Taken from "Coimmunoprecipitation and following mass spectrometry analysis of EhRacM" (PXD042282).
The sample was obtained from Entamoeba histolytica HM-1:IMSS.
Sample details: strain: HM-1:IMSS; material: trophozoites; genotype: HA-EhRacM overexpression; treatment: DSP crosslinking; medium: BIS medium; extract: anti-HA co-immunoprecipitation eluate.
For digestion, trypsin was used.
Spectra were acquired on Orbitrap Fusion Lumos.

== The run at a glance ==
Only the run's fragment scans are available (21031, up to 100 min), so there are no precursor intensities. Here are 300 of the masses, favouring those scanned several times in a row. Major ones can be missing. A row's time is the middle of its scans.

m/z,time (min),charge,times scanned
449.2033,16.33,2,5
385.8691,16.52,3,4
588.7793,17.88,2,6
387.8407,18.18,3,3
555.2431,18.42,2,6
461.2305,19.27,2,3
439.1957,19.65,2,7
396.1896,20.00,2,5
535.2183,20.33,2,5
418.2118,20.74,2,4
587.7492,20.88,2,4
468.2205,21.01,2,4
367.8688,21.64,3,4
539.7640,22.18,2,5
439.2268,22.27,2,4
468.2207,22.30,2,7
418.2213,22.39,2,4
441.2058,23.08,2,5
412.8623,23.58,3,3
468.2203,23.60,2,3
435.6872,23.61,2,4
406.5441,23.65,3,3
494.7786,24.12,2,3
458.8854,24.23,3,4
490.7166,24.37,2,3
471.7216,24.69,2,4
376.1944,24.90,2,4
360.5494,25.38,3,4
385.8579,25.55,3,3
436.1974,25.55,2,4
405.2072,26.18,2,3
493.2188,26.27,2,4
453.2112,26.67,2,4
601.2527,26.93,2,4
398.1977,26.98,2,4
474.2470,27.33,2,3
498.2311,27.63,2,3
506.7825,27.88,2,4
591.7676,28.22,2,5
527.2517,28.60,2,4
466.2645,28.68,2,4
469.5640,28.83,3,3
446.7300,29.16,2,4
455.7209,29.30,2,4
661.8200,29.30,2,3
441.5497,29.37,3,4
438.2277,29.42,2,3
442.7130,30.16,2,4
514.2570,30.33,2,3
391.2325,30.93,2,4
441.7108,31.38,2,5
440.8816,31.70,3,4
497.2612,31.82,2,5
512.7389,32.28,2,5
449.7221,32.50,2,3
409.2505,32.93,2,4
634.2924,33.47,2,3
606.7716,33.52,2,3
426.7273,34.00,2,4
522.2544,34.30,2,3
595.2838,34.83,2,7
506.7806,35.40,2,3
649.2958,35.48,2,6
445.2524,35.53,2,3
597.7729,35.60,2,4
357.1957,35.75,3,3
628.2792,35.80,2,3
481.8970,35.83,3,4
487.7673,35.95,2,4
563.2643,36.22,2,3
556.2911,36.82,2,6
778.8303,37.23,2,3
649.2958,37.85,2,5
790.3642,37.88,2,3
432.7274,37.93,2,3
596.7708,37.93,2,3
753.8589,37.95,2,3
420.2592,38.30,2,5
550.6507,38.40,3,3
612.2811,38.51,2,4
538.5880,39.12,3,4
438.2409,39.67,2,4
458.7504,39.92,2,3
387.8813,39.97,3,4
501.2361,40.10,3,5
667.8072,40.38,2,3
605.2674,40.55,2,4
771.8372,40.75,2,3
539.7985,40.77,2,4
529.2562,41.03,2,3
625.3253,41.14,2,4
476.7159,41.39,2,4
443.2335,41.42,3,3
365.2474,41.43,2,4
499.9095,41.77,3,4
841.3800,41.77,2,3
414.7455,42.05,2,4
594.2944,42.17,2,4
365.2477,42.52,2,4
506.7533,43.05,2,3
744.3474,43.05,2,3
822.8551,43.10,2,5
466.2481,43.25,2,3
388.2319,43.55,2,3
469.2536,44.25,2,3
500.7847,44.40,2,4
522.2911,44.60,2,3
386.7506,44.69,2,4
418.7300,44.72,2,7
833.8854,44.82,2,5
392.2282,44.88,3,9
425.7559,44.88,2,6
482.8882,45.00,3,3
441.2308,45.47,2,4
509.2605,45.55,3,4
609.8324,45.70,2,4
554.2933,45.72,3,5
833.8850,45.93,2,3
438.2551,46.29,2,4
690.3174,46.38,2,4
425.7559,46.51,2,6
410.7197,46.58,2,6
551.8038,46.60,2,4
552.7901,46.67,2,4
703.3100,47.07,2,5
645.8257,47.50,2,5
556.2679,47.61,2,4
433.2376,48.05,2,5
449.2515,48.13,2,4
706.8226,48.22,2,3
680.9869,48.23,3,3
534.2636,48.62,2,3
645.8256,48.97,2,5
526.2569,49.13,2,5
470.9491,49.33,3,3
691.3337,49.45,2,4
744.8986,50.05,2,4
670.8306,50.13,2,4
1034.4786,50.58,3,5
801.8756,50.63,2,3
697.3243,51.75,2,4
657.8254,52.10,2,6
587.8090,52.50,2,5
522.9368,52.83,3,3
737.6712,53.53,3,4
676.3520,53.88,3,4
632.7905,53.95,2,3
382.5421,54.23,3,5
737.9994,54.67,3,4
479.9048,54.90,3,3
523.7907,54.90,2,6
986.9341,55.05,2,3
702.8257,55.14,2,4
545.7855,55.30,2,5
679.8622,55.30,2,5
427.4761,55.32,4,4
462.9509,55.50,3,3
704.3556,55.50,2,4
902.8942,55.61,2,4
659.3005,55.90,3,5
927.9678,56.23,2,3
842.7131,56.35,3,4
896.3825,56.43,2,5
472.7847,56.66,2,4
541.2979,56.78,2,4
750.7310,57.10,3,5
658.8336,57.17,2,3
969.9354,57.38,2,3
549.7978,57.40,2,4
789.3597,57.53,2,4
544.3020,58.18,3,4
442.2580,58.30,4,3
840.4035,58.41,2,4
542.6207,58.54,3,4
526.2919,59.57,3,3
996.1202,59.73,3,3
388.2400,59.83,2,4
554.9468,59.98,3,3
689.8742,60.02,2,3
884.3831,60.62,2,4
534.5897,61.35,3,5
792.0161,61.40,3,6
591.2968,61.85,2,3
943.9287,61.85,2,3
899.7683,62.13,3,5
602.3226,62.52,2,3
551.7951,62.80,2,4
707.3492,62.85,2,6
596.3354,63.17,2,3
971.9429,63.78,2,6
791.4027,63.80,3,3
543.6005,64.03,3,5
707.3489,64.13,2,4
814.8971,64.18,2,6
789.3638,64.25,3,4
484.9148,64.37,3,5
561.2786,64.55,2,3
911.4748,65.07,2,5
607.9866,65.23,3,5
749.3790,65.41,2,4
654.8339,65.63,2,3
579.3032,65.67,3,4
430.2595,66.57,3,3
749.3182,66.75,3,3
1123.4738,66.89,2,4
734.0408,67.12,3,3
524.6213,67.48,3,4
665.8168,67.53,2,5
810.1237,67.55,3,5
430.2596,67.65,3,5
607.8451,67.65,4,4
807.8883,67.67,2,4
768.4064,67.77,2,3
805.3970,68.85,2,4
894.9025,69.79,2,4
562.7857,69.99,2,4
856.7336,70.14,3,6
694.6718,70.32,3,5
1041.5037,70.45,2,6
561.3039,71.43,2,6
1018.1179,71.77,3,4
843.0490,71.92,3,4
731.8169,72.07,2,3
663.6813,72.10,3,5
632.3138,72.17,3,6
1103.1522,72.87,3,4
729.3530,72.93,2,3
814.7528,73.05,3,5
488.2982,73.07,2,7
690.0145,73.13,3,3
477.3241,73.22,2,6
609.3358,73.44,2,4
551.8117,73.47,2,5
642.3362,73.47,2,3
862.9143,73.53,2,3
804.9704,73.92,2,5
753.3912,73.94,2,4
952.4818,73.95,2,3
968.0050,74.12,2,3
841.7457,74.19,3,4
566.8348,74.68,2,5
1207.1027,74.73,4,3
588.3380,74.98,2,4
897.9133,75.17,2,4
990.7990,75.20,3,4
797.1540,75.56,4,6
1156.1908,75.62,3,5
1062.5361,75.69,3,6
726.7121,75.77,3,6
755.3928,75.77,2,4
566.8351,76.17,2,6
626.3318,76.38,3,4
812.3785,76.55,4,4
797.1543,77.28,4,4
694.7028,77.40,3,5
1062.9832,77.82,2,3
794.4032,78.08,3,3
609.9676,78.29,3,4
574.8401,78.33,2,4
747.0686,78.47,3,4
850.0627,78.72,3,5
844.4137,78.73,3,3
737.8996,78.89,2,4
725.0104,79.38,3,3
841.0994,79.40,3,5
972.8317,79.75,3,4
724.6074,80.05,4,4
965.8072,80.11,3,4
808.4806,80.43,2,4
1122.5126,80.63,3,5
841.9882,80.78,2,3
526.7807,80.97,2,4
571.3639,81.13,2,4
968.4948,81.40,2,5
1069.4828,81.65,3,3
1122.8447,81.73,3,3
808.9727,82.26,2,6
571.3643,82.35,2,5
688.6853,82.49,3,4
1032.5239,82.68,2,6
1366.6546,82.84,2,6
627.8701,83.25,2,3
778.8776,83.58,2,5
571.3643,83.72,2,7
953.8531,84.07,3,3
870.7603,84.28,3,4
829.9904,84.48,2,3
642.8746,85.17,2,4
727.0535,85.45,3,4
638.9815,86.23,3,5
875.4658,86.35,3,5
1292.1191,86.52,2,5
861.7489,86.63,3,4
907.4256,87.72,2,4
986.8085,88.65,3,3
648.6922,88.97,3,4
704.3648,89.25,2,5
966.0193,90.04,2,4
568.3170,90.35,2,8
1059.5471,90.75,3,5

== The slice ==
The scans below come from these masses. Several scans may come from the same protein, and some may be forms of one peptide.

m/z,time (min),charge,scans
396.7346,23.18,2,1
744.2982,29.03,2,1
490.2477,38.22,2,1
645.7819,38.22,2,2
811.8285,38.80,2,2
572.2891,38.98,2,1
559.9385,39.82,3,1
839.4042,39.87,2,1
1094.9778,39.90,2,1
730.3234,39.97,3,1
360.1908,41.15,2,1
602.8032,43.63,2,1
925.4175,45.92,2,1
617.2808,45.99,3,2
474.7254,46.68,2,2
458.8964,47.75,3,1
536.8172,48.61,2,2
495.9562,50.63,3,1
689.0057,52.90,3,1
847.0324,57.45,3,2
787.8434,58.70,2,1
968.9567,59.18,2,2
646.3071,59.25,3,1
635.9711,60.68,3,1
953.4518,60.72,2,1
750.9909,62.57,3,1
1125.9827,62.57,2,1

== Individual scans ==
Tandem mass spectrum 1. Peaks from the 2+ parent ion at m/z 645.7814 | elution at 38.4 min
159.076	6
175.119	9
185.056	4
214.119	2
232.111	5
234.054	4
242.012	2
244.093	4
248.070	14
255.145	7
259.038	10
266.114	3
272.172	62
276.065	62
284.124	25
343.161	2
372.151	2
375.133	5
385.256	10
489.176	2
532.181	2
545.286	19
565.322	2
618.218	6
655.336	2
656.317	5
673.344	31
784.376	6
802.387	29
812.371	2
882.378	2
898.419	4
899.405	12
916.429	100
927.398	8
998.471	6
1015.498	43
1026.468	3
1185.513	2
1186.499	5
Leading candidate: DC[+57.0215]VNEQC[+57.0215]IPR (near certain, 99%)
From: Galactose/N-acetyl-D-galactosamine lectin heavy subunit 1 (hgl1, P32022) (or a close relative)
Explained peaks:
159.076	6	?
175.119	9	y1
185.056	4	?
214.119	2	int(VN)
232.111	5	?
234.054	4	?
242.012	2	?
244.093	4	int(NE)
248.070	14	a2
255.145	7	y2-NH3
259.038	10	?
266.114	3	?
272.172	62	y2
276.065	62	b2
284.124	25	?
343.161	2	int(VNE)
372.151	2	int(NEQ)
375.133	5	b3
385.256	10	y3
489.176	2	b4
532.181	2	int(NEQC[+57.0215])
545.286	19	y4
565.322	2	?
618.218	6	b5
655.336	2	?
656.317	5	y5-NH3
673.344	31	y5
784.376	6	y6-H2O
802.387	29	y6
812.371	2	?
882.378	2	?
898.419	4	y7-H2O
899.405	12	y7-NH3
916.429	100	y7
927.398	8	?
998.471	6	y8-NH3
1015.498	43	y8
1026.468	3	?
1185.513	2	?
1186.499	5	?

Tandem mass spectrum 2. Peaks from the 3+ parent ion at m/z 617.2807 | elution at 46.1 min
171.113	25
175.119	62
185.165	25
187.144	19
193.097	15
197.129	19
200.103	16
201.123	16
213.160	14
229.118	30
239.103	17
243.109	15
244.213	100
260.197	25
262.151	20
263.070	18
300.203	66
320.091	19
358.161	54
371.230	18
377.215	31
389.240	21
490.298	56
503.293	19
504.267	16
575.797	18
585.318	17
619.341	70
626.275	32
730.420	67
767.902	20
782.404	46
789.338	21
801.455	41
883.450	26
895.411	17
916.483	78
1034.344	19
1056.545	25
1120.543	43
Leading candidate: EADKEAYC[+57.0215]TYEITTR (very likely, 90%)
From: Galactose/N-acetyl-D-galactosamine lectin heavy subunit 1 (hgl1, P32022) (or a close relative)
Explained peaks:
171.113	25	?
175.119	62	y1
185.165	25	?
187.144	19	?
193.097	15	?
197.129	19	?
200.103	16	?
201.123	16	?
213.160	14	?
229.118	30	?
239.103	17	?
243.109	15	?
244.213	100	?
260.197	25	?
262.151	20	?
263.070	18	?
300.203	66	?
320.091	19	?
358.161	54	?
371.230	18	?
377.215	31	y3
389.240	21	?
490.298	56	y4
503.293	19	?
504.267	16	?
575.797	18	?
585.318	17	?
619.341	70	y5
626.275	32	b6-H2O
730.420	67	?
767.902	20	?
782.404	46	y6
789.338	21	b7-H2O
801.455	41	?
883.450	26	y7
895.411	17	?
916.483	78	?
1034.344	19	?
1056.545	25	?
1120.543	43	?

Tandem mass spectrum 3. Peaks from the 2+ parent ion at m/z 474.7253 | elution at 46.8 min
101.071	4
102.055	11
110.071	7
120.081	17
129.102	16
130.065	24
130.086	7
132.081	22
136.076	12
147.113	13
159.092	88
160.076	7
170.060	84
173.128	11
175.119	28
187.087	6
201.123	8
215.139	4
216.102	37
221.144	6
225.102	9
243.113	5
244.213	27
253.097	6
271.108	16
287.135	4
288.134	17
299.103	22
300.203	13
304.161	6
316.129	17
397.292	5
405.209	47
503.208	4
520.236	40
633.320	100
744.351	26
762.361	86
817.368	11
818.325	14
Leading candidate: WEIDTER (near certain, 99%)
From: Galactose/N-acetyl-D-galactosamine lectin heavy subunit 1 (hgl1, P32022) (or a close relative)
Explained peaks:
101.071	4	?
102.055	11	E immonium
110.071	7	?
120.081	17	?
129.102	16	?
130.065	24	?
130.086	7	?
132.081	22	?
136.076	12	?
147.113	13	?
159.092	88	W immonium
160.076	7	?
170.060	84	?
173.128	11	?
175.119	28	y1
187.087	6	?
201.123	8	?
215.139	4	?
216.102	37	?
221.144	6	?
225.102	9	?
243.113	5	?
244.213	27	?
253.097	6	?
271.108	16	?
287.135	4	y2-NH3
288.134	17	a2
299.103	22	?
300.203	13	?
304.161	6	y2
316.129	17	b2
397.292	5	?
405.209	47	y3
503.208	4	y4-NH3
520.236	40	y4
633.320	100	y5
744.351	26	y6-H2O
762.361	86	y6
817.368	11	?
818.325	14	?

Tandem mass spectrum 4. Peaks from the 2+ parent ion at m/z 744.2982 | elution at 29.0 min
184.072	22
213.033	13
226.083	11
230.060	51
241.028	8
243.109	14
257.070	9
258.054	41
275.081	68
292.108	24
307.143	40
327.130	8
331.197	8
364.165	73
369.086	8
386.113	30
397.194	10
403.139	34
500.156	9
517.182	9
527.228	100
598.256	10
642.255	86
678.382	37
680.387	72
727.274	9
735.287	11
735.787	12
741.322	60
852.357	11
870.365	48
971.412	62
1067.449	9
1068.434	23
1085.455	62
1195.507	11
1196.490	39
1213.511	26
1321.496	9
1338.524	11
Leading candidate: C[+57.0215]NQNTEVDYGC[+57.0215]K (near certain, 99%)
From: Galactose/N-acetyl-D-galactosamine lectin heavy subunit 1 (hgl1, P32022) (or a close relative)
Explained peaks:
184.072	22	?
213.033	13	?
226.083	11	?
230.060	51	?
241.028	8	?
243.109	14	int(NQ)
257.070	9	b2-H2O
258.054	41	b2-NH3
275.081	68	b2
292.108	24	?
307.143	40	y2
327.130	8	?
331.197	8	?
364.165	73	y3
369.086	8	?
386.113	30	b3-NH3
397.194	10	?
403.139	34	b3
500.156	9	b4-NH3
517.182	9	b4
527.228	100	y4
598.256	10	y10-H2O 2+
642.255	86	y5
678.382	37	?
680.387	72	?
727.274	9	?
735.287	11	precursor-H2O 2+
735.787	12	precursor-NH3 2+
741.322	60	y6
852.357	11	y7-H2O
870.365	48	y7
971.412	62	y8
1067.449	9	y9-H2O
1068.434	23	y9-NH3
1085.455	62	y9
1195.507	11	y10-H2O
1196.490	39	y10-NH3
1213.511	26	y10
1321.496	9	?
1338.524	11	?

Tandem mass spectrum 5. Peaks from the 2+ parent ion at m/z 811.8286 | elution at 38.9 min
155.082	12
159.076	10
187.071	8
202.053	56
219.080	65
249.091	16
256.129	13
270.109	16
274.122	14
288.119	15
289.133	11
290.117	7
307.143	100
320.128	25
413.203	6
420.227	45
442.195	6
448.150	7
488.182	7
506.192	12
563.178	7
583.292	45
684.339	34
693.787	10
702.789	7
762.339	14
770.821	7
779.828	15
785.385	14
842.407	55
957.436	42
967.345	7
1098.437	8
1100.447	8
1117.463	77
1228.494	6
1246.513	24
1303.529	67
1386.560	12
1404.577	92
Leading candidate: AM[+15.9949]TGEC[+57.0215]DGTTYLC[+57.0215]K (near certain, 99%)
From: Galactose/N-acetyl-D-galactosamine lectin heavy subunit 1 (hgl1, P32022) (or a close relative)
Explained peaks:
155.082	12	b2-CH4SO
159.076	10	int(TG)
187.071	8	int(GE)
202.053	56	?
219.080	65	b2
249.091	16	int(M[+15.9949]T)
256.129	13	b3-CH4SO
270.109	16	int(TGE-H2O)
274.122	14	int(LC[+57.0215])
288.119	15	int(TGE)
289.133	11	y2-H2O
290.117	7	y2-NH3
307.143	100	y2
320.128	25	b3
413.203	6	?
420.227	45	y3
442.195	6	b5-CH4SO
448.150	7	int(TGEC[+57.0215])
488.182	7	b5-H2O
506.192	12	b5
563.178	7	?
583.292	45	y4
684.339	34	y5
693.787	10	y12-H2O 2+
702.789	7	y12 2+
762.339	14	?
770.821	7	?
779.828	15	precursor-CH4SO 2+
785.385	14	y6
842.407	55	y7
957.436	42	y8
967.345	7	?
1098.437	8	?
1100.447	8	y9-NH3
1117.463	77	y9
1228.494	6	y10-H2O
1246.513	24	y10
1303.529	67	y11
1386.560	12	y12-H2O
1404.577	92	y12

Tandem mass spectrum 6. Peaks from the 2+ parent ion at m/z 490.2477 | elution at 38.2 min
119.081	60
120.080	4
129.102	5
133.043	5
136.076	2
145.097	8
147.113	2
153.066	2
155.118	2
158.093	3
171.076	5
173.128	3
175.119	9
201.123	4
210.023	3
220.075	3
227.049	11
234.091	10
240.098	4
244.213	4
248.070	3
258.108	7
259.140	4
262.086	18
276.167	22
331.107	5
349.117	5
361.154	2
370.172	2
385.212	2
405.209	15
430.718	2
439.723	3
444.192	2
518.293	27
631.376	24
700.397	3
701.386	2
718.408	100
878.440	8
Leading candidate: TC[+57.0215]SLIETR (near certain, 99%)
From: Galactose/N-acetyl-D-galactosamine lectin heavy subunit 1 (hgl1, P32022)
Explained peaks:
119.081	60	?
120.080	4	?
129.102	5	?
133.043	5	C(cam) immonium
136.076	2	?
145.097	8	?
147.113	2	?
153.066	2	?
155.118	2	?
158.093	3	y1-NH3
171.076	5	?
173.128	3	int(SL-CO)
175.119	9	y1
201.123	4	int(SL)
210.023	3	?
220.075	3	int(C[+57.0215]S-CO)
227.049	11	?
234.091	10	a2
240.098	4	?
244.213	4	?
248.070	3	int(C[+57.0215]S)
258.108	7	?
259.140	4	y2-NH3
262.086	18	b2
276.167	22	y2
331.107	5	b3-H2O
349.117	5	b3
361.154	2	int(C[+57.0215]SL)
370.172	2	?
385.212	2	?
405.209	15	y3
430.718	2	y7-H2O 2+
439.723	3	y7 2+
444.192	2	b4-H2O
518.293	27	y4
631.376	24	y5
700.397	3	y6-H2O
701.386	2	y6-NH3
718.408	100	y6
878.440	8	y7

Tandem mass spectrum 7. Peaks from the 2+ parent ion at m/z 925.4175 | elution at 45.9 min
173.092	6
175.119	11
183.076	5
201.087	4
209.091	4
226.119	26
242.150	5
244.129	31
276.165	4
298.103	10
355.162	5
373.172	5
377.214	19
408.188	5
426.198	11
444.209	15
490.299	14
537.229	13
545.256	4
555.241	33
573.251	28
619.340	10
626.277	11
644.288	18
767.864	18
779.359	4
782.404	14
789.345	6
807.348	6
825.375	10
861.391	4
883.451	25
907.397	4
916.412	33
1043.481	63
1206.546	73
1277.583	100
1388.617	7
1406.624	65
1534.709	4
The same neutral mass as scan 2, in a different charge state and at about the same time. Recurring here: that scan's y1, y3, y4, y5, y6 and y7.
Leading candidate: EADKEAYC[+57.0215]TYEITTR (near certain, 99%)
From: Galactose/N-acetyl-D-galactosamine lectin heavy subunit 1 (hgl1, P32022) (or a close relative)
Explained peaks:
173.092	6	a2
175.119	11	y1
183.076	5	b2-H2O
201.087	4	b2
209.091	4	?
226.119	26	?
242.150	5	?
244.129	31	int(DK)
276.165	4	y2
298.103	10	b3-H2O
355.162	5	int(DKE-H2O)
373.172	5	int(DKE)
377.214	19	y3
408.188	5	?
426.198	11	b4-H2O
444.209	15	b4
490.299	14	y4
537.229	13	?
545.256	4	a5
555.241	33	b5-H2O
573.251	28	b5
619.340	10	y5
626.277	11	b6-H2O
644.288	18	b6
767.864	18	y12 2+
779.359	4	a7
782.404	14	y6
789.345	6	b7-H2O
807.348	6	b7
825.375	10	y13 2+
861.391	4	?
883.451	25	y7
907.397	4	?
916.412	33	precursor-H2O 2+
1043.481	63	y8
1206.546	73	y9
1277.583	100	y10
1388.617	7	y11-H2O
1406.624	65	y11
1534.709	4	y12

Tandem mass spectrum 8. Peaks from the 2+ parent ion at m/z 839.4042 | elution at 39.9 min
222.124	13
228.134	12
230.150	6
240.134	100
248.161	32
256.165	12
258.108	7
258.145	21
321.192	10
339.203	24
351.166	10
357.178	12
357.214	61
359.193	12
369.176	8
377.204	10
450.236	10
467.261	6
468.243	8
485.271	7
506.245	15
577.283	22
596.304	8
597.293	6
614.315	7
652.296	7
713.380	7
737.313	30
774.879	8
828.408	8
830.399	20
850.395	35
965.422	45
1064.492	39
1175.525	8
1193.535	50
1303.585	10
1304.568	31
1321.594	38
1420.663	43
Leading candidate: EKVQEVDLC[+57.0215]AEETK (near certain, 99%)
From: Galactose/N-acetyl-D-galactosamine lectin heavy subunit 1 (hgl1, P32022)
Explained peaks:
222.124	13	?
228.134	12	int(VQ)
230.150	6	a2
240.134	100	b2-H2O
248.161	32	y2
256.165	12	?
258.108	7	int(QE)
258.145	21	b2
321.192	10	?
339.203	24	b3-H2O
351.166	10	?
357.178	12	int(VQE)
357.214	61	b3
359.193	12	y3-H2O
369.176	8	?
377.204	10	y3
450.236	10	?
467.261	6	b4-H2O
468.243	8	b4-NH3
485.271	7	b4
506.245	15	y4
577.283	22	y5
596.304	8	b5-H2O
597.293	6	b5-NH3
614.315	7	b5
652.296	7	y11-H2O 2+
713.380	7	b6
737.313	30	y6
774.879	8	y13 2+
828.408	8	b7
830.399	20	precursor-H2O 2+
850.395	35	y7
965.422	45	y8
1064.492	39	y9
1175.525	8	y10-H2O
1193.535	50	y10
1303.585	10	y11-H2O
1304.568	31	y11-NH3
1321.594	38	y11
1420.663	43	y12

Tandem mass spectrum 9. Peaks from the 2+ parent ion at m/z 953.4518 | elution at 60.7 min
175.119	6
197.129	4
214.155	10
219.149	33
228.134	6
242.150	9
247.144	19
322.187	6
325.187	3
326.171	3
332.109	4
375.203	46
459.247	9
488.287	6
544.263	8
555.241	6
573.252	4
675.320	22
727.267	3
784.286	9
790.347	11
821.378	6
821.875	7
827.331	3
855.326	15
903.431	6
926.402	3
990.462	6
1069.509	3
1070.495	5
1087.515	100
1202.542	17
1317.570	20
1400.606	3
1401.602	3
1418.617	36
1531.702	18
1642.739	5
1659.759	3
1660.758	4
Leading candidate: FVQLTDDPSLDSEHFR (near certain, 99%)
From: Galactose/N-acetyl-D-galactosamine lectin heavy subunit 1 (hgl1, P32022) (or a close relative)
Explained peaks:
175.119	6	y1
197.129	4	?
214.155	10	int(QL-CO)
219.149	33	a2
228.134	6	int(VQ)
242.150	9	int(QL)
247.144	19	b2
322.187	6	y2
325.187	3	?
326.171	3	?
332.109	4	int(TDD)
375.203	46	b3
459.247	9	y3
488.287	6	b4
544.263	8	y9 2+
555.241	6	?
573.252	4	?
675.320	22	y5
727.267	3	?
784.286	9	?
790.347	11	y6
821.378	6	y14-H2O 2+
821.875	7	y14-NH3 2+
827.331	3	?
855.326	15	?
903.431	6	y7
926.402	3	?
990.462	6	y8
1069.509	3	y9-H2O
1070.495	5	y9-NH3
1087.515	100	y9
1202.542	17	y10
1317.570	20	y11
1400.606	3	y12-H2O
1401.602	3	y12-NH3
1418.617	36	y12
1531.702	18	y13
1642.739	5	y14-NH3
1659.759	3	y14
1660.758	4	y14 isotope

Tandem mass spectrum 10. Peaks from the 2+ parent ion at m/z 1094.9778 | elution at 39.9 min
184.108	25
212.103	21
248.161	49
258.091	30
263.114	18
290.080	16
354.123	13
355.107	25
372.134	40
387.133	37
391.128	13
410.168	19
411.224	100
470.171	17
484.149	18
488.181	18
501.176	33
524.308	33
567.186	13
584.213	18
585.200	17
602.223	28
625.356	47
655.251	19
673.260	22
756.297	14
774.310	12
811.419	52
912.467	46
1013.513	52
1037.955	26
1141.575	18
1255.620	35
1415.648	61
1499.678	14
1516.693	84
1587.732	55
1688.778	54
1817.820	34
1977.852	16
Leading candidate: NPC[+57.0215]ETATC[+57.0215]NQTTGETIYTK (near certain, 99%)
From: Galactose/N-acetyl-D-galactosamine lectin heavy subunit 1 (hgl1, P32022)
Explained peaks:
184.108	25	a2
212.103	21	b2
248.161	49	y2
258.091	30	int(PC[+57.0215])
263.114	18	?
290.080	16	int(C[+57.0215]E)
354.123	13	b3-H2O
355.107	25	b3-NH3
372.134	40	b3
387.133	37	int(PC[+57.0215]E)
391.128	13	int(C[+57.0215]ET)
410.168	19	?
411.224	100	y3
470.171	17	?
484.149	18	b4-NH3
488.181	18	int(PC[+57.0215]ET)
501.176	33	b4
524.308	33	y4
567.186	13	?
584.213	18	b5-H2O
585.200	17	b5-NH3
602.223	28	b5
625.356	47	y5
655.251	19	b6-H2O
673.260	22	b6
756.297	14	b7-H2O
774.310	12	b7
811.419	52	y7
912.467	46	y8
1013.513	52	y9
1037.955	26	y18 2+
1141.575	18	y10
1255.620	35	y11
1415.648	61	y12
1499.678	14	y13-NH3
1516.693	84	y13
1587.732	55	y14
1688.778	54	y15
1817.820	34	y16
1977.852	16	y17

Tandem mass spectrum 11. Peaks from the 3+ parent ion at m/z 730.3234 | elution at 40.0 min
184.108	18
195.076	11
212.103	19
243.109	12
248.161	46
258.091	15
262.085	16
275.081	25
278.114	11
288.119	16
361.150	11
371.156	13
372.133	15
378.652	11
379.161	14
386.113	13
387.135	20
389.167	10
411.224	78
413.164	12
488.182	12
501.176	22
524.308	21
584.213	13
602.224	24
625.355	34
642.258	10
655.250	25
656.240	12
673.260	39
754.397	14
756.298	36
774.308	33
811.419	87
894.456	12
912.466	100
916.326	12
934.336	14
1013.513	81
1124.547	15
The same neutral mass as scan 10, at another charge and at about the same time. Shared peaks include scan 10's b7, y2, y3, y4, y5, y7, y8 and y9.
Leading candidate: NPC[+57.0215]ETATC[+57.0215]NQTTGETIYTK (very likely, 90%) / PNC[+57.0215]ETATC[+57.0215]NQTTGETIYTK (long shot, 10%)
The peaks leave doubt about the order of one residue pair.
From: Galactose/N-acetyl-D-galactosamine lectin heavy subunit 1 (hgl1, P32022)
Explained peaks under the best match:
184.108	18	a2
195.076	11	b2-NH3
212.103	19	b2
243.109	12	int(NQ)
248.161	46	y2
258.091	15	int(PC[+57.0215])
262.085	16	int(TC[+57.0215])
275.081	25	int(C[+57.0215]N)
278.114	11	?
288.119	16	int(TGE)
361.150	11	?
371.156	13	?
372.133	15	b3
378.652	11	?
379.161	14	?
386.113	13	?
387.135	20	int(PC[+57.0215]E)
389.167	10	int(TTGE)
411.224	78	y3
413.164	12	?
488.182	12	int(PC[+57.0215]ET)
501.176	22	b4
524.308	21	y4
584.213	13	b5-H2O
602.224	24	b5
625.355	34	y5
642.258	10	?
655.250	25	b6-H2O
656.240	12	b6-NH3
673.260	39	b6
754.397	14	y6
756.298	36	b7-H2O
774.308	33	b7
811.419	87	y7
894.456	12	y8-H2O
912.466	100	y8
916.326	12	b8-H2O
934.336	14	b8
1013.513	81	y9
1124.547	15	y10-NH3

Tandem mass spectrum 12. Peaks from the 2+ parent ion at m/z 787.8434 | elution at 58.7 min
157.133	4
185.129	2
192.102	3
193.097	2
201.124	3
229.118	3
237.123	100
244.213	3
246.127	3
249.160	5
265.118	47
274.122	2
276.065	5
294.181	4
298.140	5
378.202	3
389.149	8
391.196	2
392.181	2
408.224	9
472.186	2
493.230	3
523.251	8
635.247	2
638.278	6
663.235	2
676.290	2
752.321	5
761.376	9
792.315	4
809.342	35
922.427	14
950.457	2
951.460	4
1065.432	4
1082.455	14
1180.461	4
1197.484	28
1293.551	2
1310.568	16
Leading candidate: TYIDC[+57.0215]LGNDDNFK (near certain, 99%)
From: Galactose/N-acetyl-D-galactosamine lectin heavy subunit 1 (hgl1, P32022)
Explained peaks:
157.133	4	?
185.129	2	?
192.102	3	?
193.097	2	?
201.124	3	int(ID-CO)
229.118	3	int(ID)
237.123	100	a2
244.213	3	?
246.127	3	int(C[+57.0215]L-CO)
249.160	5	?
265.118	47	b2
274.122	2	int(C[+57.0215]L)
276.065	5	int(DC[+57.0215])
294.181	4	y2
298.140	5	?
378.202	3	b3
389.149	8	int(IDC[+57.0215])
391.196	2	y3-NH3
392.181	2	int(YID)
408.224	9	y3
472.186	2	?
493.230	3	b4
523.251	8	y4
635.247	2	b5-H2O
638.278	6	y5
663.235	2	?
676.290	2	?
752.321	5	y6
761.376	9	?
792.315	4	y7-NH3
809.342	35	y7
922.427	14	y8
950.457	2	?
951.460	4	?
1065.432	4	y9-NH3
1082.455	14	y9
1180.461	4	y10-NH3
1197.484	28	y10
1293.551	2	y11-NH3
1310.568	16	y11

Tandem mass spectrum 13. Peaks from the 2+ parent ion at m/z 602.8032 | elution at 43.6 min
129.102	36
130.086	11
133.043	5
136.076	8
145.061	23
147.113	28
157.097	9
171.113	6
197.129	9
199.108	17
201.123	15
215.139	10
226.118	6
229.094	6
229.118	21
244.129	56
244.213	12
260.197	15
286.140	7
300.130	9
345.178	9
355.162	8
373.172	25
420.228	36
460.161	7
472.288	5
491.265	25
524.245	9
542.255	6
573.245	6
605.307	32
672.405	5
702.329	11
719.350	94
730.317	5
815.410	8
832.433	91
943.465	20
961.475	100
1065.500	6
Leading candidate: SGVELNNAC[+57.0215]LK (near certain, 99%)
From: Galactose/N-acetyl-D-galactosamine lectin heavy subunit 1 (hgl1, P32022) (or a close relative)
Explained peaks:
129.102	36	y1-H2O
130.086	11	y1-NH3
133.043	5	C(cam) immonium
136.076	8	?
145.061	23	b2
147.113	28	y1
157.097	9	int(GV)
171.113	6	?
197.129	9	?
199.108	17	?
201.123	15	int(VE-CO)
215.139	10	?
226.118	6	b3-H2O
229.094	6	int(NN)
229.118	21	int(VE)
244.129	56	b3
244.213	12	?
260.197	15	y2
286.140	7	int(GVE)
300.130	9	int(NNA)
345.178	9	a4
355.162	8	b4-H2O
373.172	25	b4
420.228	36	y3
460.161	7	int(NNAC[+57.0215])
472.288	5	?
491.265	25	y4
524.245	9	?
542.255	6	?
573.245	6	?
605.307	32	y5
672.405	5	?
702.329	11	y6-NH3
719.350	94	y6
730.317	5	?
815.410	8	y7-NH3
832.433	91	y7
943.465	20	y8-H2O
961.475	100	y8
1065.500	6	?

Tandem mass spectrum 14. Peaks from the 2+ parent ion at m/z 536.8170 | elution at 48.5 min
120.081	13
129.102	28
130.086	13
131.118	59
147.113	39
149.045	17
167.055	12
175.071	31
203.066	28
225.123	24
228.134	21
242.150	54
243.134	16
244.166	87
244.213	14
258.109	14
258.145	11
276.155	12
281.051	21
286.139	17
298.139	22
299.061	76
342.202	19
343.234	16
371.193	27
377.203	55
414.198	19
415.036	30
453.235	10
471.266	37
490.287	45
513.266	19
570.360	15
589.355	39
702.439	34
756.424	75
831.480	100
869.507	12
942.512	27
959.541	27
Leading candidate: IQEIVITEK (near certain, 99%)
From: Galactose/N-acetyl-D-galactosamine lectin heavy subunit 1 (hgl1, P32022) (or a close relative)
Explained peaks:
120.081	13	?
129.102	28	y1-H2O
130.086	13	y1-NH3
131.118	59	?
147.113	39	y1
149.045	17	?
167.055	12	?
175.071	31	?
203.066	28	?
225.123	24	b2-NH3
228.134	21	?
242.150	54	b2
243.134	16	int(EI)
244.166	87	?
244.213	14	?
258.109	14	int(QE)
258.145	11	y2-H2O
276.155	12	y2
281.051	21	?
286.139	17	?
298.139	22	?
299.061	76	?
342.202	19	int(EIV)
343.234	16	?
371.193	27	b3
377.203	55	y3
414.198	19	?
415.036	30	?
453.235	10	?
471.266	37	y8-H2O 2+
490.287	45	y4
513.266	19	?
570.360	15	?
589.355	39	y5
702.439	34	y6
756.424	75	?
831.480	100	y7
869.507	12	?
942.512	27	y8-NH3
959.541	27	y8
Likely also present: DSLGEVQVPK (2+), giving 203.066 b2, 244.166 y2, 343.234 y3, 570.360 y5, 756.424 y7, 869.507 y8

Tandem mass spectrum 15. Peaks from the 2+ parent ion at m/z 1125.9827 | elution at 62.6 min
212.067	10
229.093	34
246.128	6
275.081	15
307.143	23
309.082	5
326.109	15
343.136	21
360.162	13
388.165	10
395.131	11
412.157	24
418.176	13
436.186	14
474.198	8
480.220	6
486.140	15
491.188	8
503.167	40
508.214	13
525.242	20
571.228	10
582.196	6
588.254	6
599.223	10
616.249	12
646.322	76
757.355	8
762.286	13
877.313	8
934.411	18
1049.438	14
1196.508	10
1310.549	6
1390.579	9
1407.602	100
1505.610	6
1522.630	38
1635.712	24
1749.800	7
Leading candidate: NNNC[+57.0215]IIDPNFDC[+57.0215]QPIEC[+57.0215]K (near certain, 99%)
From: Galactose/N-acetyl-D-galactosamine lectin heavy subunit 1 (hgl1, P32022) (or a close relative)
Explained peaks:
212.067	10	b2-NH3
229.093	34	b2
246.128	6	?
275.081	15	int(NC[+57.0215])
307.143	23	y2
309.082	5	?
326.109	15	b3-NH3
343.136	21	b3
360.162	13	?
388.165	10	int(NC[+57.0215]I)
395.131	11	?
412.157	24	?
418.176	13	y3-H2O
436.186	14	y3
474.198	8	int(DPNF)
480.220	6	?
486.140	15	b4-NH3
491.188	8	?
503.167	40	b4
508.214	13	?
525.242	20	?
571.228	10	?
582.196	6	?
588.254	6	a5
599.223	10	b5-NH3
616.249	12	b5
646.322	76	y5
757.355	8	y6-NH3
762.286	13	int(PNFDC[+57.0215]Q)
877.313	8	?
934.411	18	y7
1049.438	14	y8
1196.508	10	y9
1310.549	6	y10
1390.579	9	y11-NH3
1407.602	100	y11
1505.610	6	y12-NH3
1522.630	38	y12
1635.712	24	y13
1749.800	7	?

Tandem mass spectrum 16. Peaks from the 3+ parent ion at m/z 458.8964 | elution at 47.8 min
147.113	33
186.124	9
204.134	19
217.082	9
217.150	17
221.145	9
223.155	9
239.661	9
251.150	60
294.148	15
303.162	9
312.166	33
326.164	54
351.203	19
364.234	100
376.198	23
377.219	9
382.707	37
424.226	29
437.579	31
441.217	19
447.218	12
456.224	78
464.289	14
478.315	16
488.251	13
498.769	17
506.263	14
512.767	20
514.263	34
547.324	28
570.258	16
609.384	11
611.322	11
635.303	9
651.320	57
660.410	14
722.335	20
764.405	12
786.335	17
Leading candidate: LHLPQSEEFM[+15.9949]K (near certain, 99%)
From: Galactose/N-acetyl-D-galactosamine lectin heavy subunit 1 (hgl1, P32022) (or a close relative)
Explained peaks:
147.113	33	y1
186.124	9	?
204.134	19	?
217.082	9	?
217.150	17	?
221.145	9	?
223.155	9	a2
239.661	9	?
251.150	60	b2
294.148	15	y2
303.162	9	?
312.166	33	?
326.164	54	?
351.203	19	?
364.234	100	b3
376.198	23	?
377.219	9	y3-CH4SO
382.707	37	?
424.226	29	?
437.579	31	?
441.217	19	y3
447.218	12	?
456.224	78	?
464.289	14	?
478.315	16	?
488.251	13	?
498.769	17	?
506.263	14	y4-CH4SO
512.767	20	?
514.263	34	?
547.324	28	?
570.258	16	y4
609.384	11	?
611.322	11	?
635.303	9	y5-CH4SO
651.320	57	?
660.410	14	?
722.335	20	y6-CH4SO
764.405	12	?
786.335	17	y6
Likely also present: ERVEHLM[+15.9949]IFGK (3+), giving 204.134 y2, 351.203 y3, 464.289 y4, 514.263 b4, 611.322 y5, 651.320 b5, 764.405 b6

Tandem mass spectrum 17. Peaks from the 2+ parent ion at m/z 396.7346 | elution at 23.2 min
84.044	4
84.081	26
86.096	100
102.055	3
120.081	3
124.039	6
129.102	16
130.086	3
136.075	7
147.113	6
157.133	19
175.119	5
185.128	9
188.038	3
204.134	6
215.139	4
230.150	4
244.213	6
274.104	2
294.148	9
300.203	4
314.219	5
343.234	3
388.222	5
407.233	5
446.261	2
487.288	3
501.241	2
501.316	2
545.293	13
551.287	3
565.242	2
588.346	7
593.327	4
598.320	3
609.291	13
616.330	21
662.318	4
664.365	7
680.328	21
Leading candidate: KAFIEGK (near certain, 99%)
From: Galactose/N-acetyl-D-galactosamine lectin heavy subunit 1 (hgl1, P32022) (or a close relative)
Explained peaks:
84.044	4	E-H2O immonium
84.081	26	K-NH3 immonium
86.096	100	L/I immonium
102.055	3	E immonium
120.081	3	F immonium
124.039	6	?
129.102	16	y1-H2O
130.086	3	y1-NH3
136.075	7	?
147.113	6	y1
157.133	19	?
175.119	5	?
185.128	9	?
188.038	3	?
204.134	6	y2
215.139	4	?
230.150	4	?
244.213	6	?
274.104	2	?
294.148	9	?
300.203	4	?
314.219	5	?
343.234	3	?
388.222	5	precursor-NH3 2+
407.233	5	?
446.261	2	y4
487.288	3	?
501.241	2	?
501.316	2	?
545.293	13	?
551.287	3	?
565.242	2	?
588.346	7	?
593.327	4	y5
598.320	3	?
609.291	13	?
616.330	21	?
662.318	4	?
664.365	7	y6
680.328	21	?

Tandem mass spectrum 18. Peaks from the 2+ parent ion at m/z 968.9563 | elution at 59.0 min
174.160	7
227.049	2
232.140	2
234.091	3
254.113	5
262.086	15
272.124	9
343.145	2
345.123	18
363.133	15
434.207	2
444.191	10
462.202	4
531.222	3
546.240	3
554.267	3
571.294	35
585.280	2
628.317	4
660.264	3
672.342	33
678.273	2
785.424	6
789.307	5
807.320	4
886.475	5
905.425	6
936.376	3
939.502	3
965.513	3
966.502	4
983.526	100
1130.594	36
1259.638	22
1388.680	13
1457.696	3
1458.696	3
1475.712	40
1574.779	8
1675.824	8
Leading candidate: TC[+57.0215]TVSEEFPTITPNQGR (near certain, 99%)
From: Galactose/N-acetyl-D-galactosamine lectin heavy subunit 1 (hgl1, P32022) (or a close relative)
Explained peaks:
174.160	7	?
227.049	2	?
232.140	2	y2
234.091	3	a2
254.113	5	?
262.086	15	b2
272.124	9	?
343.145	2	?
345.123	18	b3-H2O
363.133	15	b3
434.207	2	a4
444.191	10	b4-H2O
462.202	4	b4
531.222	3	b5-H2O
546.240	3	?
554.267	3	y5-NH3
571.294	35	y5
585.280	2	?
628.317	4	?
660.264	3	b6-H2O
672.342	33	y6
678.273	2	b6
785.424	6	y7
789.307	5	b7-H2O
807.320	4	b7
886.475	5	y8
905.425	6	?
936.376	3	b8-H2O
939.502	3	?
965.513	3	y9-H2O
966.502	4	y9-NH3
983.526	100	y9
1130.594	36	y10
1259.638	22	y11
1388.680	13	y12
1457.696	3	y13-H2O
1458.696	3	y13-NH3
1475.712	40	y13
1574.779	8	y14
1675.824	8	y15

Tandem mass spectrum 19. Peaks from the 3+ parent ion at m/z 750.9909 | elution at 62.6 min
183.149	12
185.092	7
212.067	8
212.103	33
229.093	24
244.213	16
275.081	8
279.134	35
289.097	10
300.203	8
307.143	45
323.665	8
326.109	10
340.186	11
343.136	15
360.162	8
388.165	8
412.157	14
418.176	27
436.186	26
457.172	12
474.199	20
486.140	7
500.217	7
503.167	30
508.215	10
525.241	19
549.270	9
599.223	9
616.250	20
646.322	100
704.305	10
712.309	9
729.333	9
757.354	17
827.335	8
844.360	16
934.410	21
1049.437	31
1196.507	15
The same neutral mass as scan 15, in a different charge state and at about the same time. The peaks in common include scan 15's b4, b5, y2, y3, y5, y7, y8 and y9.
Leading candidate: NNNC[+57.0215]IIDPNFDC[+57.0215]QPIEC[+57.0215]K (near certain, 99%)
From: Galactose/N-acetyl-D-galactosamine lectin heavy subunit 1 (hgl1, P32022) (or a close relative)
Explained peaks:
183.149	12	?
185.092	7	?
212.067	8	b2-NH3
212.103	33	int(PN)
229.093	24	b2
244.213	16	?
275.081	8	int(NC[+57.0215])
279.134	35	?
289.097	10	int(C[+57.0215]Q)
300.203	8	?
307.143	45	y2
323.665	8	y5 2+
326.109	10	b3-NH3
340.186	11	int(PIE)
343.136	15	b3
360.162	8	?
388.165	8	int(NC[+57.0215]I)
412.157	14	?
418.176	27	y3-H2O
436.186	26	y3
457.172	12	?
474.199	20	int(DPNF)
486.140	7	b4-NH3
500.217	7	int(PIEC[+57.0215])
503.167	30	b4
508.215	10	?
525.241	19	?
549.270	9	y4
599.223	9	b5-NH3
616.250	20	b5
646.322	100	y5
704.305	10	y11 2+
712.309	9	b6-NH3
729.333	9	b6
757.354	17	y6-NH3
827.335	8	b7-NH3
844.360	16	b7
934.410	21	y7
1049.437	31	y8
1196.507	15	y9

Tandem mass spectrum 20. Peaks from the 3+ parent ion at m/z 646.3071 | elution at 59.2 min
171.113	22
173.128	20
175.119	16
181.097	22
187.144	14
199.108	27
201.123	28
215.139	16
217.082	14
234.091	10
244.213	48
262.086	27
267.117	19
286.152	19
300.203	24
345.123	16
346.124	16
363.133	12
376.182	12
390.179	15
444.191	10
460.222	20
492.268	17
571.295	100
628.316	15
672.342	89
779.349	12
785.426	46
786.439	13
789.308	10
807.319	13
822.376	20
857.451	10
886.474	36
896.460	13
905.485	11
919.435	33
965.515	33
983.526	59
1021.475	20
The same neutral mass as scan 18, in a different charge state and at about the same time. Shared peaks include that scan's b2, b3, b7, y5, y6, y7, y8 and y9.
Leading candidate: TC[+57.0215]TVSEEFPTITPNQGR (near certain, 99%)
From: Galactose/N-acetyl-D-galactosamine lectin heavy subunit 1 (hgl1, P32022) (or a close relative)
Explained peaks:
171.113	22	int(PT-CO)
173.128	20	int(TV-CO)
175.119	16	y1
181.097	22	int(PT-H2O)
187.144	14	int(TI-CO)
199.108	27	int(PT)
201.123	28	int(TV)
215.139	16	int(TI)
217.082	14	int(SE)
234.091	10	a2
244.213	48	?
262.086	27	b2
267.117	19	?
286.152	19	y5 2+
300.203	24	?
345.123	16	b3-H2O
346.124	16	int(SEE)
363.133	12	b3
376.182	12	?
390.179	15	?
444.191	10	b4-H2O
460.222	20	?
492.268	17	y9 2+
571.295	100	y5
628.316	15	?
672.342	89	y6
779.349	12	?
785.426	46	y7
786.439	13	?
789.308	10	b7-H2O
807.319	13	b7
822.376	20	?
857.451	10	?
886.474	36	y8
896.460	13	?
905.485	11	?
919.435	33	?
965.515	33	y9-H2O
983.526	59	y9
1021.475	20	?

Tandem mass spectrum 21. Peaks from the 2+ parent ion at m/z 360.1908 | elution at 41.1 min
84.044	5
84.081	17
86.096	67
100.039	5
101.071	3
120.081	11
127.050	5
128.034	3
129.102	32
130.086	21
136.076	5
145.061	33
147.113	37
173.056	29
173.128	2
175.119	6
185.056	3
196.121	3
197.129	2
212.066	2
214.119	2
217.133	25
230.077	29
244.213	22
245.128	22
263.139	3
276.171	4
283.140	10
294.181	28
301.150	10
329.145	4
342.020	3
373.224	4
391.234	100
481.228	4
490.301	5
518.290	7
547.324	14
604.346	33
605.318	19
Leading candidate: N[+0.9840]GGVPFK (near certain, 99%)
From: Galactose/N-acetyl-D-galactosamine lectin heavy subunit 1 (hgl1, P32022) (or a close relative)
Explained peaks:
84.044	5	?
84.081	17	K-NH3 immonium
86.096	67	?
100.039	5	?
101.071	3	?
120.081	11	F immonium
127.050	5	?
128.034	3	?
129.102	32	y1-H2O
130.086	21	y1-NH3
136.076	5	?
145.061	33	a2
147.113	37	y1
173.056	29	b2
173.128	2	?
175.119	6	?
185.056	3	?
196.121	3	?
197.129	2	int(VP)
212.066	2	b3-H2O
214.119	2	int(GGV)
217.133	25	int(PF-CO)
230.077	29	b3
244.213	22	?
245.128	22	int(PF)
263.139	3	?
276.171	4	y2-H2O
283.140	10	?
294.181	28	y2
301.150	10	a4
329.145	4	b4
342.020	3	?
373.224	4	y3-H2O
391.234	100	y3
481.228	4	?
490.301	5	y4
518.290	7	?
547.324	14	y5
604.346	33	y6
605.318	19	?

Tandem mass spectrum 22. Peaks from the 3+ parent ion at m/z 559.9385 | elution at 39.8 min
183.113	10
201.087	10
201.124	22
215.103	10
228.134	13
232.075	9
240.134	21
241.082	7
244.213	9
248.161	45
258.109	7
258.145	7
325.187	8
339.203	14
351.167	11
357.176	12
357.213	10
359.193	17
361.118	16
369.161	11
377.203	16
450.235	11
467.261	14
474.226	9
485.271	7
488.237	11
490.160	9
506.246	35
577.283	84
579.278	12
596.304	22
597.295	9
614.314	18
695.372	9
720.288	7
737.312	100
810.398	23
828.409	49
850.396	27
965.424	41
The same neutral mass as scan 8, at another charge and at about the same time. Recurring here: scan 8's b7, y2, y3, y4, y5, y6, y7 and y8.
Leading candidate: EKVQEVDLC[+57.0215]AEETK (near certain, 99%)
From: Galactose/N-acetyl-D-galactosamine lectin heavy subunit 1 (hgl1, P32022)
Explained peaks:
183.113	10	?
201.087	10	int(AE)
201.124	22	?
215.103	10	int(VD)
228.134	13	int(VQ)
232.075	9	int(C[+57.0215]A)
240.134	21	b2-H2O
241.082	7	?
244.213	9	?
248.161	45	y2
258.109	7	int(QE)
258.145	7	b2
325.187	8	?
339.203	14	b3-H2O
351.167	11	?
357.176	12	int(VQE)
357.213	10	b3
359.193	17	y3-H2O
361.118	16	int(C[+57.0215]AE)
369.161	11	y6 2+
377.203	16	y3
450.235	11	?
467.261	14	b4-H2O
474.226	9	y12 3+
485.271	7	b4
488.237	11	y4-H2O
490.160	9	int(C[+57.0215]AEE)
506.246	35	y4
577.283	84	y5
579.278	12	?
596.304	22	b5-H2O
597.295	9	?
614.314	18	b5
695.372	9	b6-H2O
720.288	7	y6-NH3
737.312	100	y6
810.398	23	b7-H2O
828.409	49	b7
850.396	27	y7
965.424	41	y8

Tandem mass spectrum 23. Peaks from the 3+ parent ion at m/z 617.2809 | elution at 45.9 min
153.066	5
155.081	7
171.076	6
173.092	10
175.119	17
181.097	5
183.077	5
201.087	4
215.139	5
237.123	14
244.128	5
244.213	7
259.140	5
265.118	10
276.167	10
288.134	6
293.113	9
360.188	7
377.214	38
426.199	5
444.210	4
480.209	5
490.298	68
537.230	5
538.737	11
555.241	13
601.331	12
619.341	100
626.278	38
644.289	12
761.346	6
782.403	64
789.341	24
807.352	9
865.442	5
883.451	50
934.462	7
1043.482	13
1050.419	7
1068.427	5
The same neutral mass as scan 7, in a different charge state and at about the same time. Recurring here: scan 7's y1, y2, y3, y4, y5, y6, y7 and y8.
Leading candidate: EADKEAYC[+57.0215]TYEITTR (near certain, 99%)
From: Galactose/N-acetyl-D-galactosamine lectin heavy subunit 1 (hgl1, P32022) (or a close relative)
Explained peaks:
153.066	5	?
155.081	7	?
171.076	6	?
173.092	10	a2
175.119	17	y1
181.097	5	?
183.077	5	b2-H2O
201.087	4	b2
215.139	5	int(IT)
237.123	14	int(TY-CO)
244.128	5	int(DK)
244.213	7	?
259.140	5	y2-NH3
265.118	10	int(TY)
276.167	10	y2
288.134	6	?
293.113	9	int(YE)
360.188	7	y3-NH3
377.214	38	y3
426.199	5	b4-H2O
444.210	4	b4
480.209	5	?
490.298	68	y4
537.230	5	?
538.737	11	?
555.241	13	b5-H2O
601.331	12	y5-H2O
619.341	100	y5
626.278	38	b6-H2O
644.289	12	b6
761.346	6	?
782.403	64	y6
789.341	24	b7-H2O
807.352	9	b7
865.442	5	y7-H2O
883.451	50	y7
934.462	7	?
1043.482	13	y8
1050.419	7	b9-H2O
1068.427	5	b9

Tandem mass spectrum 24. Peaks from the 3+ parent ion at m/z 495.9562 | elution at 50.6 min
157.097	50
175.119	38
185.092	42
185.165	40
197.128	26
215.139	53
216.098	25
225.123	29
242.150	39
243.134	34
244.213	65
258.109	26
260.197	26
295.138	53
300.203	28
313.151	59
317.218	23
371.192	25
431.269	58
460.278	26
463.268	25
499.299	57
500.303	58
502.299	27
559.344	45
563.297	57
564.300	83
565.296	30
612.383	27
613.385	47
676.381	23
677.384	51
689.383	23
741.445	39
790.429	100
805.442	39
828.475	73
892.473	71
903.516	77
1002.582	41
Compared with scan 14, this peptide measures about 413.23 Da heavier. Shared peaks include that scan's b2 and b3. Moved by the same mass: scan 14's y2 to 689.383 (y6 here), y3 to 790.429 (y7 here), y4 to 903.516 (y8 here), y5 to 1002.582 (y9 here).
Leading candidate: IQEIVITEKDGIK (near certain, 99%)
From: Galactose/N-acetyl-D-galactosamine lectin heavy subunit 1 (hgl1, P32022) (or a close relative)
Explained peaks:
157.097	50	?
175.119	38	?
185.092	42	?
185.165	40	?
197.128	26	?
215.139	53	?
216.098	25	?
225.123	29	b2-NH3
242.150	39	b2
243.134	34	?
244.213	65	?
258.109	26	?
260.197	26	y2
295.138	53	?
300.203	28	?
313.151	59	?
317.218	23	y3
371.192	25	b3
431.269	58	?
460.278	26	?
463.268	25	?
499.299	57	?
500.303	58	?
502.299	27	?
559.344	45	?
563.297	57	?
564.300	83	?
565.296	30	?
612.383	27	?
613.385	47	?
676.381	23	?
677.384	51	?
689.383	23	y6
741.445	39	?
790.429	100	y7
805.442	39	?
828.475	73	?
892.473	71	?
903.516	77	y8
1002.582	41	y9

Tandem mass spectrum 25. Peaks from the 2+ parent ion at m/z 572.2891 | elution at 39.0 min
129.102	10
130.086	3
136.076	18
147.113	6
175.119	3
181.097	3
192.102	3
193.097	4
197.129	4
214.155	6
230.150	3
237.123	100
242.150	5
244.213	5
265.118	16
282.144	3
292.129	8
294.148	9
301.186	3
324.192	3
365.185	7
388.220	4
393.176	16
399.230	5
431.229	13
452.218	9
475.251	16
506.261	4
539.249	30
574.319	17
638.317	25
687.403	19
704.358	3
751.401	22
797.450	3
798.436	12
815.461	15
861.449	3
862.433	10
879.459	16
Leading candidate: TYQLVSSAM[+15.9949]K (near certain, 99%)
From: Galactose/N-acetyl-D-galactosamine lectin heavy subunit 1 (hgl1, P32022) (or a close relative)
Explained peaks:
129.102	10	y1-H2O
130.086	3	y1-NH3
136.076	18	Y immonium
147.113	6	y1
175.119	3	?
181.097	3	?
192.102	3	?
193.097	4	?
197.129	4	?
214.155	6	int(QL-CO)
230.150	3	y2-CH4SO
237.123	100	a2
242.150	5	int(QL)
244.213	5	?
265.118	16	b2
282.144	3	?
292.129	8	int(YQ)
294.148	9	y2
301.186	3	y3-CH4SO
324.192	3	?
365.185	7	y3
388.220	4	y4-CH4SO
393.176	16	b3
399.230	5	?
431.229	13	y8-H2O 2+
452.218	9	y4
475.251	16	y5-CH4SO
506.261	4	b4
539.249	30	y5
574.319	17	y6-CH4SO
638.317	25	y6
687.403	19	y7-CH4SO
704.358	3	?
751.401	22	y7
797.450	3	?
798.436	12	?
815.461	15	y8-CH4SO
861.449	3	y8-H2O
862.433	10	y8-NH3
879.459	16	y8

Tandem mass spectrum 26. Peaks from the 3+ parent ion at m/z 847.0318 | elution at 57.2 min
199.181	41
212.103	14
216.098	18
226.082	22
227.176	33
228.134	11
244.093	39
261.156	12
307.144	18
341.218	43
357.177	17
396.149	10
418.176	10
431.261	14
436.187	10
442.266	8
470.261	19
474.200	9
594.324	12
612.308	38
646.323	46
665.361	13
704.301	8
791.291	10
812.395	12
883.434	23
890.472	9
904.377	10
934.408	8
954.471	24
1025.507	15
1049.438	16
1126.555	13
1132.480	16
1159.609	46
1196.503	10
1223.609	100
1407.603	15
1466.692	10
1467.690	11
Compared with scan 19, this peptide measures about 288.12 Da heavier. Recurring here: that scan's y2, y3, y5, y7, y8, y9 and y11 2+. Shifted by that mass: scan 19's b4 to 791.291 (b6 here), b5 to 904.377 (b7 here), b7 to 1132.480 (b9 here).
Leading candidate: C[+57.0215]KNNNC[+57.0215]IIDPNFDC[+57.0215]QPIEC[+57.0215]K (very likely, 90%)
From: Galactose/N-acetyl-D-galactosamine lectin heavy subunit 1 (hgl1, P32022) (or a close relative)
Explained peaks:
199.181	41	?
212.103	14	?
216.098	18	?
226.082	22	?
227.176	33	?
228.134	11	?
244.093	39	?
261.156	12	?
307.144	18	y2
341.218	43	?
357.177	17	?
396.149	10	b6 2+
418.176	10	y3-H2O
431.261	14	?
436.187	10	y3
442.266	8	?
470.261	19	?
474.200	9	int(DPNF)
594.324	12	?
612.308	38	?
646.323	46	y5
665.361	13	?
704.301	8	y11 2+
791.291	10	b6
812.395	12	?
883.434	23	?
890.472	9	?
904.377	10	b7
934.408	8	y7
954.471	24	?
1025.507	15	?
1049.438	16	y8
1126.555	13	?
1132.480	16	b9
1159.609	46	?
1196.503	10	y9
1223.609	100	?
1407.603	15	y11
1466.692	10	?
1467.690	11	?
Likely also present: ILNEPTAAAM[+15.9949]AYGLNK (2+), giving 227.176 b2, 261.156 y2, 341.218 b3, 431.261 y4, 470.261 b4, 594.324 y5, 665.361 y6, 812.395 y7, 883.434 y8, 954.471 y9, 1025.507 y10, 1126.555 y11, 1223.609 y12, 1466.692 y14

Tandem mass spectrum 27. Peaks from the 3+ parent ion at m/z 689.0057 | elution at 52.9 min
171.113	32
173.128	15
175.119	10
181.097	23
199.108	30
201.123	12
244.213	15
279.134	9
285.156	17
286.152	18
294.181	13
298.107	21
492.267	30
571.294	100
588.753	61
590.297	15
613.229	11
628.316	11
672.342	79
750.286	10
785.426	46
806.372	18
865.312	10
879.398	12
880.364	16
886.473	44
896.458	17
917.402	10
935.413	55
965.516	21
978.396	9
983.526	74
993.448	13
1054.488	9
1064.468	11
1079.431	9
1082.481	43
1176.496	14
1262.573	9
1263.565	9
Against scan 20, this peptide measures about 128.10 Da heavier. Recurring here: scan 20's y1, y5, y5 2+, y6, y7, y8, y9 and y9 2+. Moved by the same mass: scan 20's b7 to 935.413 (b8 here).
Leading candidate: KTC[+57.0215]TVSEEFPTITPNQGR (near certain, 99%)
From: Galactose/N-acetyl-D-galactosamine lectin heavy subunit 1 (hgl1, P32022) (or a close relative)
Explained peaks:
171.113	32	int(PT-CO)
173.128	15	int(TV-CO)
175.119	10	y1
181.097	23	int(PT-H2O)
199.108	30	int(PT)
201.123	12	int(TV)
244.213	15	?
279.134	9	?
285.156	17	?
286.152	18	y5 2+
294.181	13	?
298.107	21	?
492.267	30	y9 2+
571.294	100	y5
588.753	61	?
590.297	15	b5
613.229	11	?
628.316	11	?
672.342	79	y6
750.286	10	?
785.426	46	y7
806.372	18	b7
865.312	10	?
879.398	12	?
880.364	16	?
886.473	44	y8
896.458	17	?
917.402	10	b8-H2O
935.413	55	b8
965.516	21	y9-H2O
978.396	9	?
983.526	74	y9
993.448	13	?
1054.488	9	a9
1064.468	11	b9-H2O
1079.431	9	?
1082.481	43	b9
1176.496	14	?
1262.573	9	b11-H2O
1263.565	9	b11-NH3

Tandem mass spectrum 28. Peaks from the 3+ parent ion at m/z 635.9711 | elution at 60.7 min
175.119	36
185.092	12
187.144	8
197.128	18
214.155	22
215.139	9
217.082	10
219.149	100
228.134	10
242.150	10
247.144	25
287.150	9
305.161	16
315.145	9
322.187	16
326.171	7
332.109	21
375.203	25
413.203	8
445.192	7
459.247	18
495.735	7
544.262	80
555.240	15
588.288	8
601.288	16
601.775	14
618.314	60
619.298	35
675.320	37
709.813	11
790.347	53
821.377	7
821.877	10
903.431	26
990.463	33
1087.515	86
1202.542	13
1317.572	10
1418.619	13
The same neutral mass as scan 9, in a different charge state and at about the same time. Shared peaks include scan 9's y6, y7, y8, y9, y9 2+, y10, y11 and y12.
Leading candidate: FVQLTDDPSLDSEHFR (near certain, 99%)
From: Galactose/N-acetyl-D-galactosamine lectin heavy subunit 1 (hgl1, P32022) (or a close relative)
Explained peaks:
175.119	36	y1
185.092	12	int(PS)
187.144	8	int(LT-CO)
197.128	18	int(LT-H2O)
214.155	22	int(QL-CO)
215.139	9	int(LT)
217.082	10	int(TD)
219.149	100	a2
228.134	10	int(VQ)
242.150	10	int(QL)
247.144	25	b2
287.150	9	?
305.161	16	y2-NH3
315.145	9	?
322.187	16	y2
326.171	7	?
332.109	21	int(TDD)
375.203	25	b3
413.203	8	int(DPSL)
445.192	7	int(LTDD)
459.247	18	y3
495.735	7	y8 2+
544.262	80	y9 2+
555.240	15	?
588.288	8	y4
601.288	16	?
601.775	14	y10 2+
618.314	60	?
619.298	35	?
675.320	37	y5
709.813	11	y12 2+
790.347	53	y6
821.377	7	y14-H2O 2+
821.877	10	y14-NH3 2+
903.431	26	y7
990.463	33	y8
1087.515	86	y9
1202.542	13	y10
1317.572	10	y11
1418.619	13	y12

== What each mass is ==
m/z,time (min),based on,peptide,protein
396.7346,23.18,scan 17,KAFIEGK,hgl1 (or a close relative)
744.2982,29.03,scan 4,C[+57.0215]NQNTEVDYGC[+57.0215]K,hgl1 (or a close relative)
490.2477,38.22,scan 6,TC[+57.0215]SLIETR,hgl1
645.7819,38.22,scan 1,DC[+57.0215]VNEQC[+57.0215]IPR,hgl1 (or a close relative)
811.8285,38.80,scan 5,AM[+15.9949]TGEC[+57.0215]DGTTYLC[+57.0215]K,hgl1 (or a close relative)
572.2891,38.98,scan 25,TYQLVSSAM[+15.9949]K,hgl1 (or a close relative)
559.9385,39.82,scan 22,EKVQEVDLC[+57.0215]AEETK,hgl1
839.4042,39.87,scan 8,EKVQEVDLC[+57.0215]AEETK,hgl1
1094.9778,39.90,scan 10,NPC[+57.0215]ETATC[+57.0215]NQTTGETIYTK,hgl1
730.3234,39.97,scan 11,NPC[+57.0215]ETATC[+57.0215]NQTTGETIYTK,hgl1
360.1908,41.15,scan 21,N[+0.9840]GGVPFK,hgl1 (or a close relative)
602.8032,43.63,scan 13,SGVELNNAC[+57.0215]LK,hgl1 (or a close relative)
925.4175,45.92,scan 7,EADKEAYC[+57.0215]TYEITTR,hgl1 (or a close relative)
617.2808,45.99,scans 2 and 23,EADKEAYC[+57.0215]TYEITTR,hgl1 (or a close relative)
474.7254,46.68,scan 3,WEIDTER,hgl1 (or a close relative)
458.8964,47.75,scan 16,LHLPQSEEFM[+15.9949]K,hgl1 (or a close relative)
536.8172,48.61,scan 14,IQEIVITEK,hgl1 (or a close relative)
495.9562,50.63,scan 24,IQEIVITEKDGIK,hgl1 (or a close relative)
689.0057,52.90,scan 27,KTC[+57.0215]TVSEEFPTITPNQGR,hgl1 (or a close relative)
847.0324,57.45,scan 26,C[+57.0215]KNNNC[+57.0215]IIDPNFDC[+57.0215]QPIEC[+57.0215]K,hgl1 (or a close relative)
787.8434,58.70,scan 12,TYIDC[+57.0215]LGNDDNFK,hgl1
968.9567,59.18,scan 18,TC[+57.0215]TVSEEFPTITPNQGR,hgl1 (or a close relative)
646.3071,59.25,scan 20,TC[+57.0215]TVSEEFPTITPNQGR,hgl1 (or a close relative)
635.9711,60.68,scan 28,FVQLTDDPSLDSEHFR,hgl1 (or a close relative)
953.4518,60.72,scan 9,FVQLTDDPSLDSEHFR,hgl1 (or a close relative)
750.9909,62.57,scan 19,NNNC[+57.0215]IIDPNFDC[+57.0215]QPIEC[+57.0215]K,hgl1 (or a close relative)
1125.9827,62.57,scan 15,NNNC[+57.0215]IIDPNFDC[+57.0215]QPIEC[+57.0215]K,hgl1 (or a close relative)

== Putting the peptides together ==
- Scans 1, 2, 3, 4, 5, 6, 7, 8, 9, 10, 11, 12, 13, 14, 15, 16, 17, 18, 19, 20, 21, 22, 23, 24, 25, 26, 27 and 28: 21 peptides of Galactose/N-acetyl-D-galactosamine lectin heavy subunit 1 (hgl1, P32022). These scans cover residues 844-866, 896-921, 925-986, 1010-1016, 1044-1085, 1088-1098, 1115-1121, 1130-1166 and 1257-1266 of its 1293 residues. 17 of the peptides could also come from a close relative.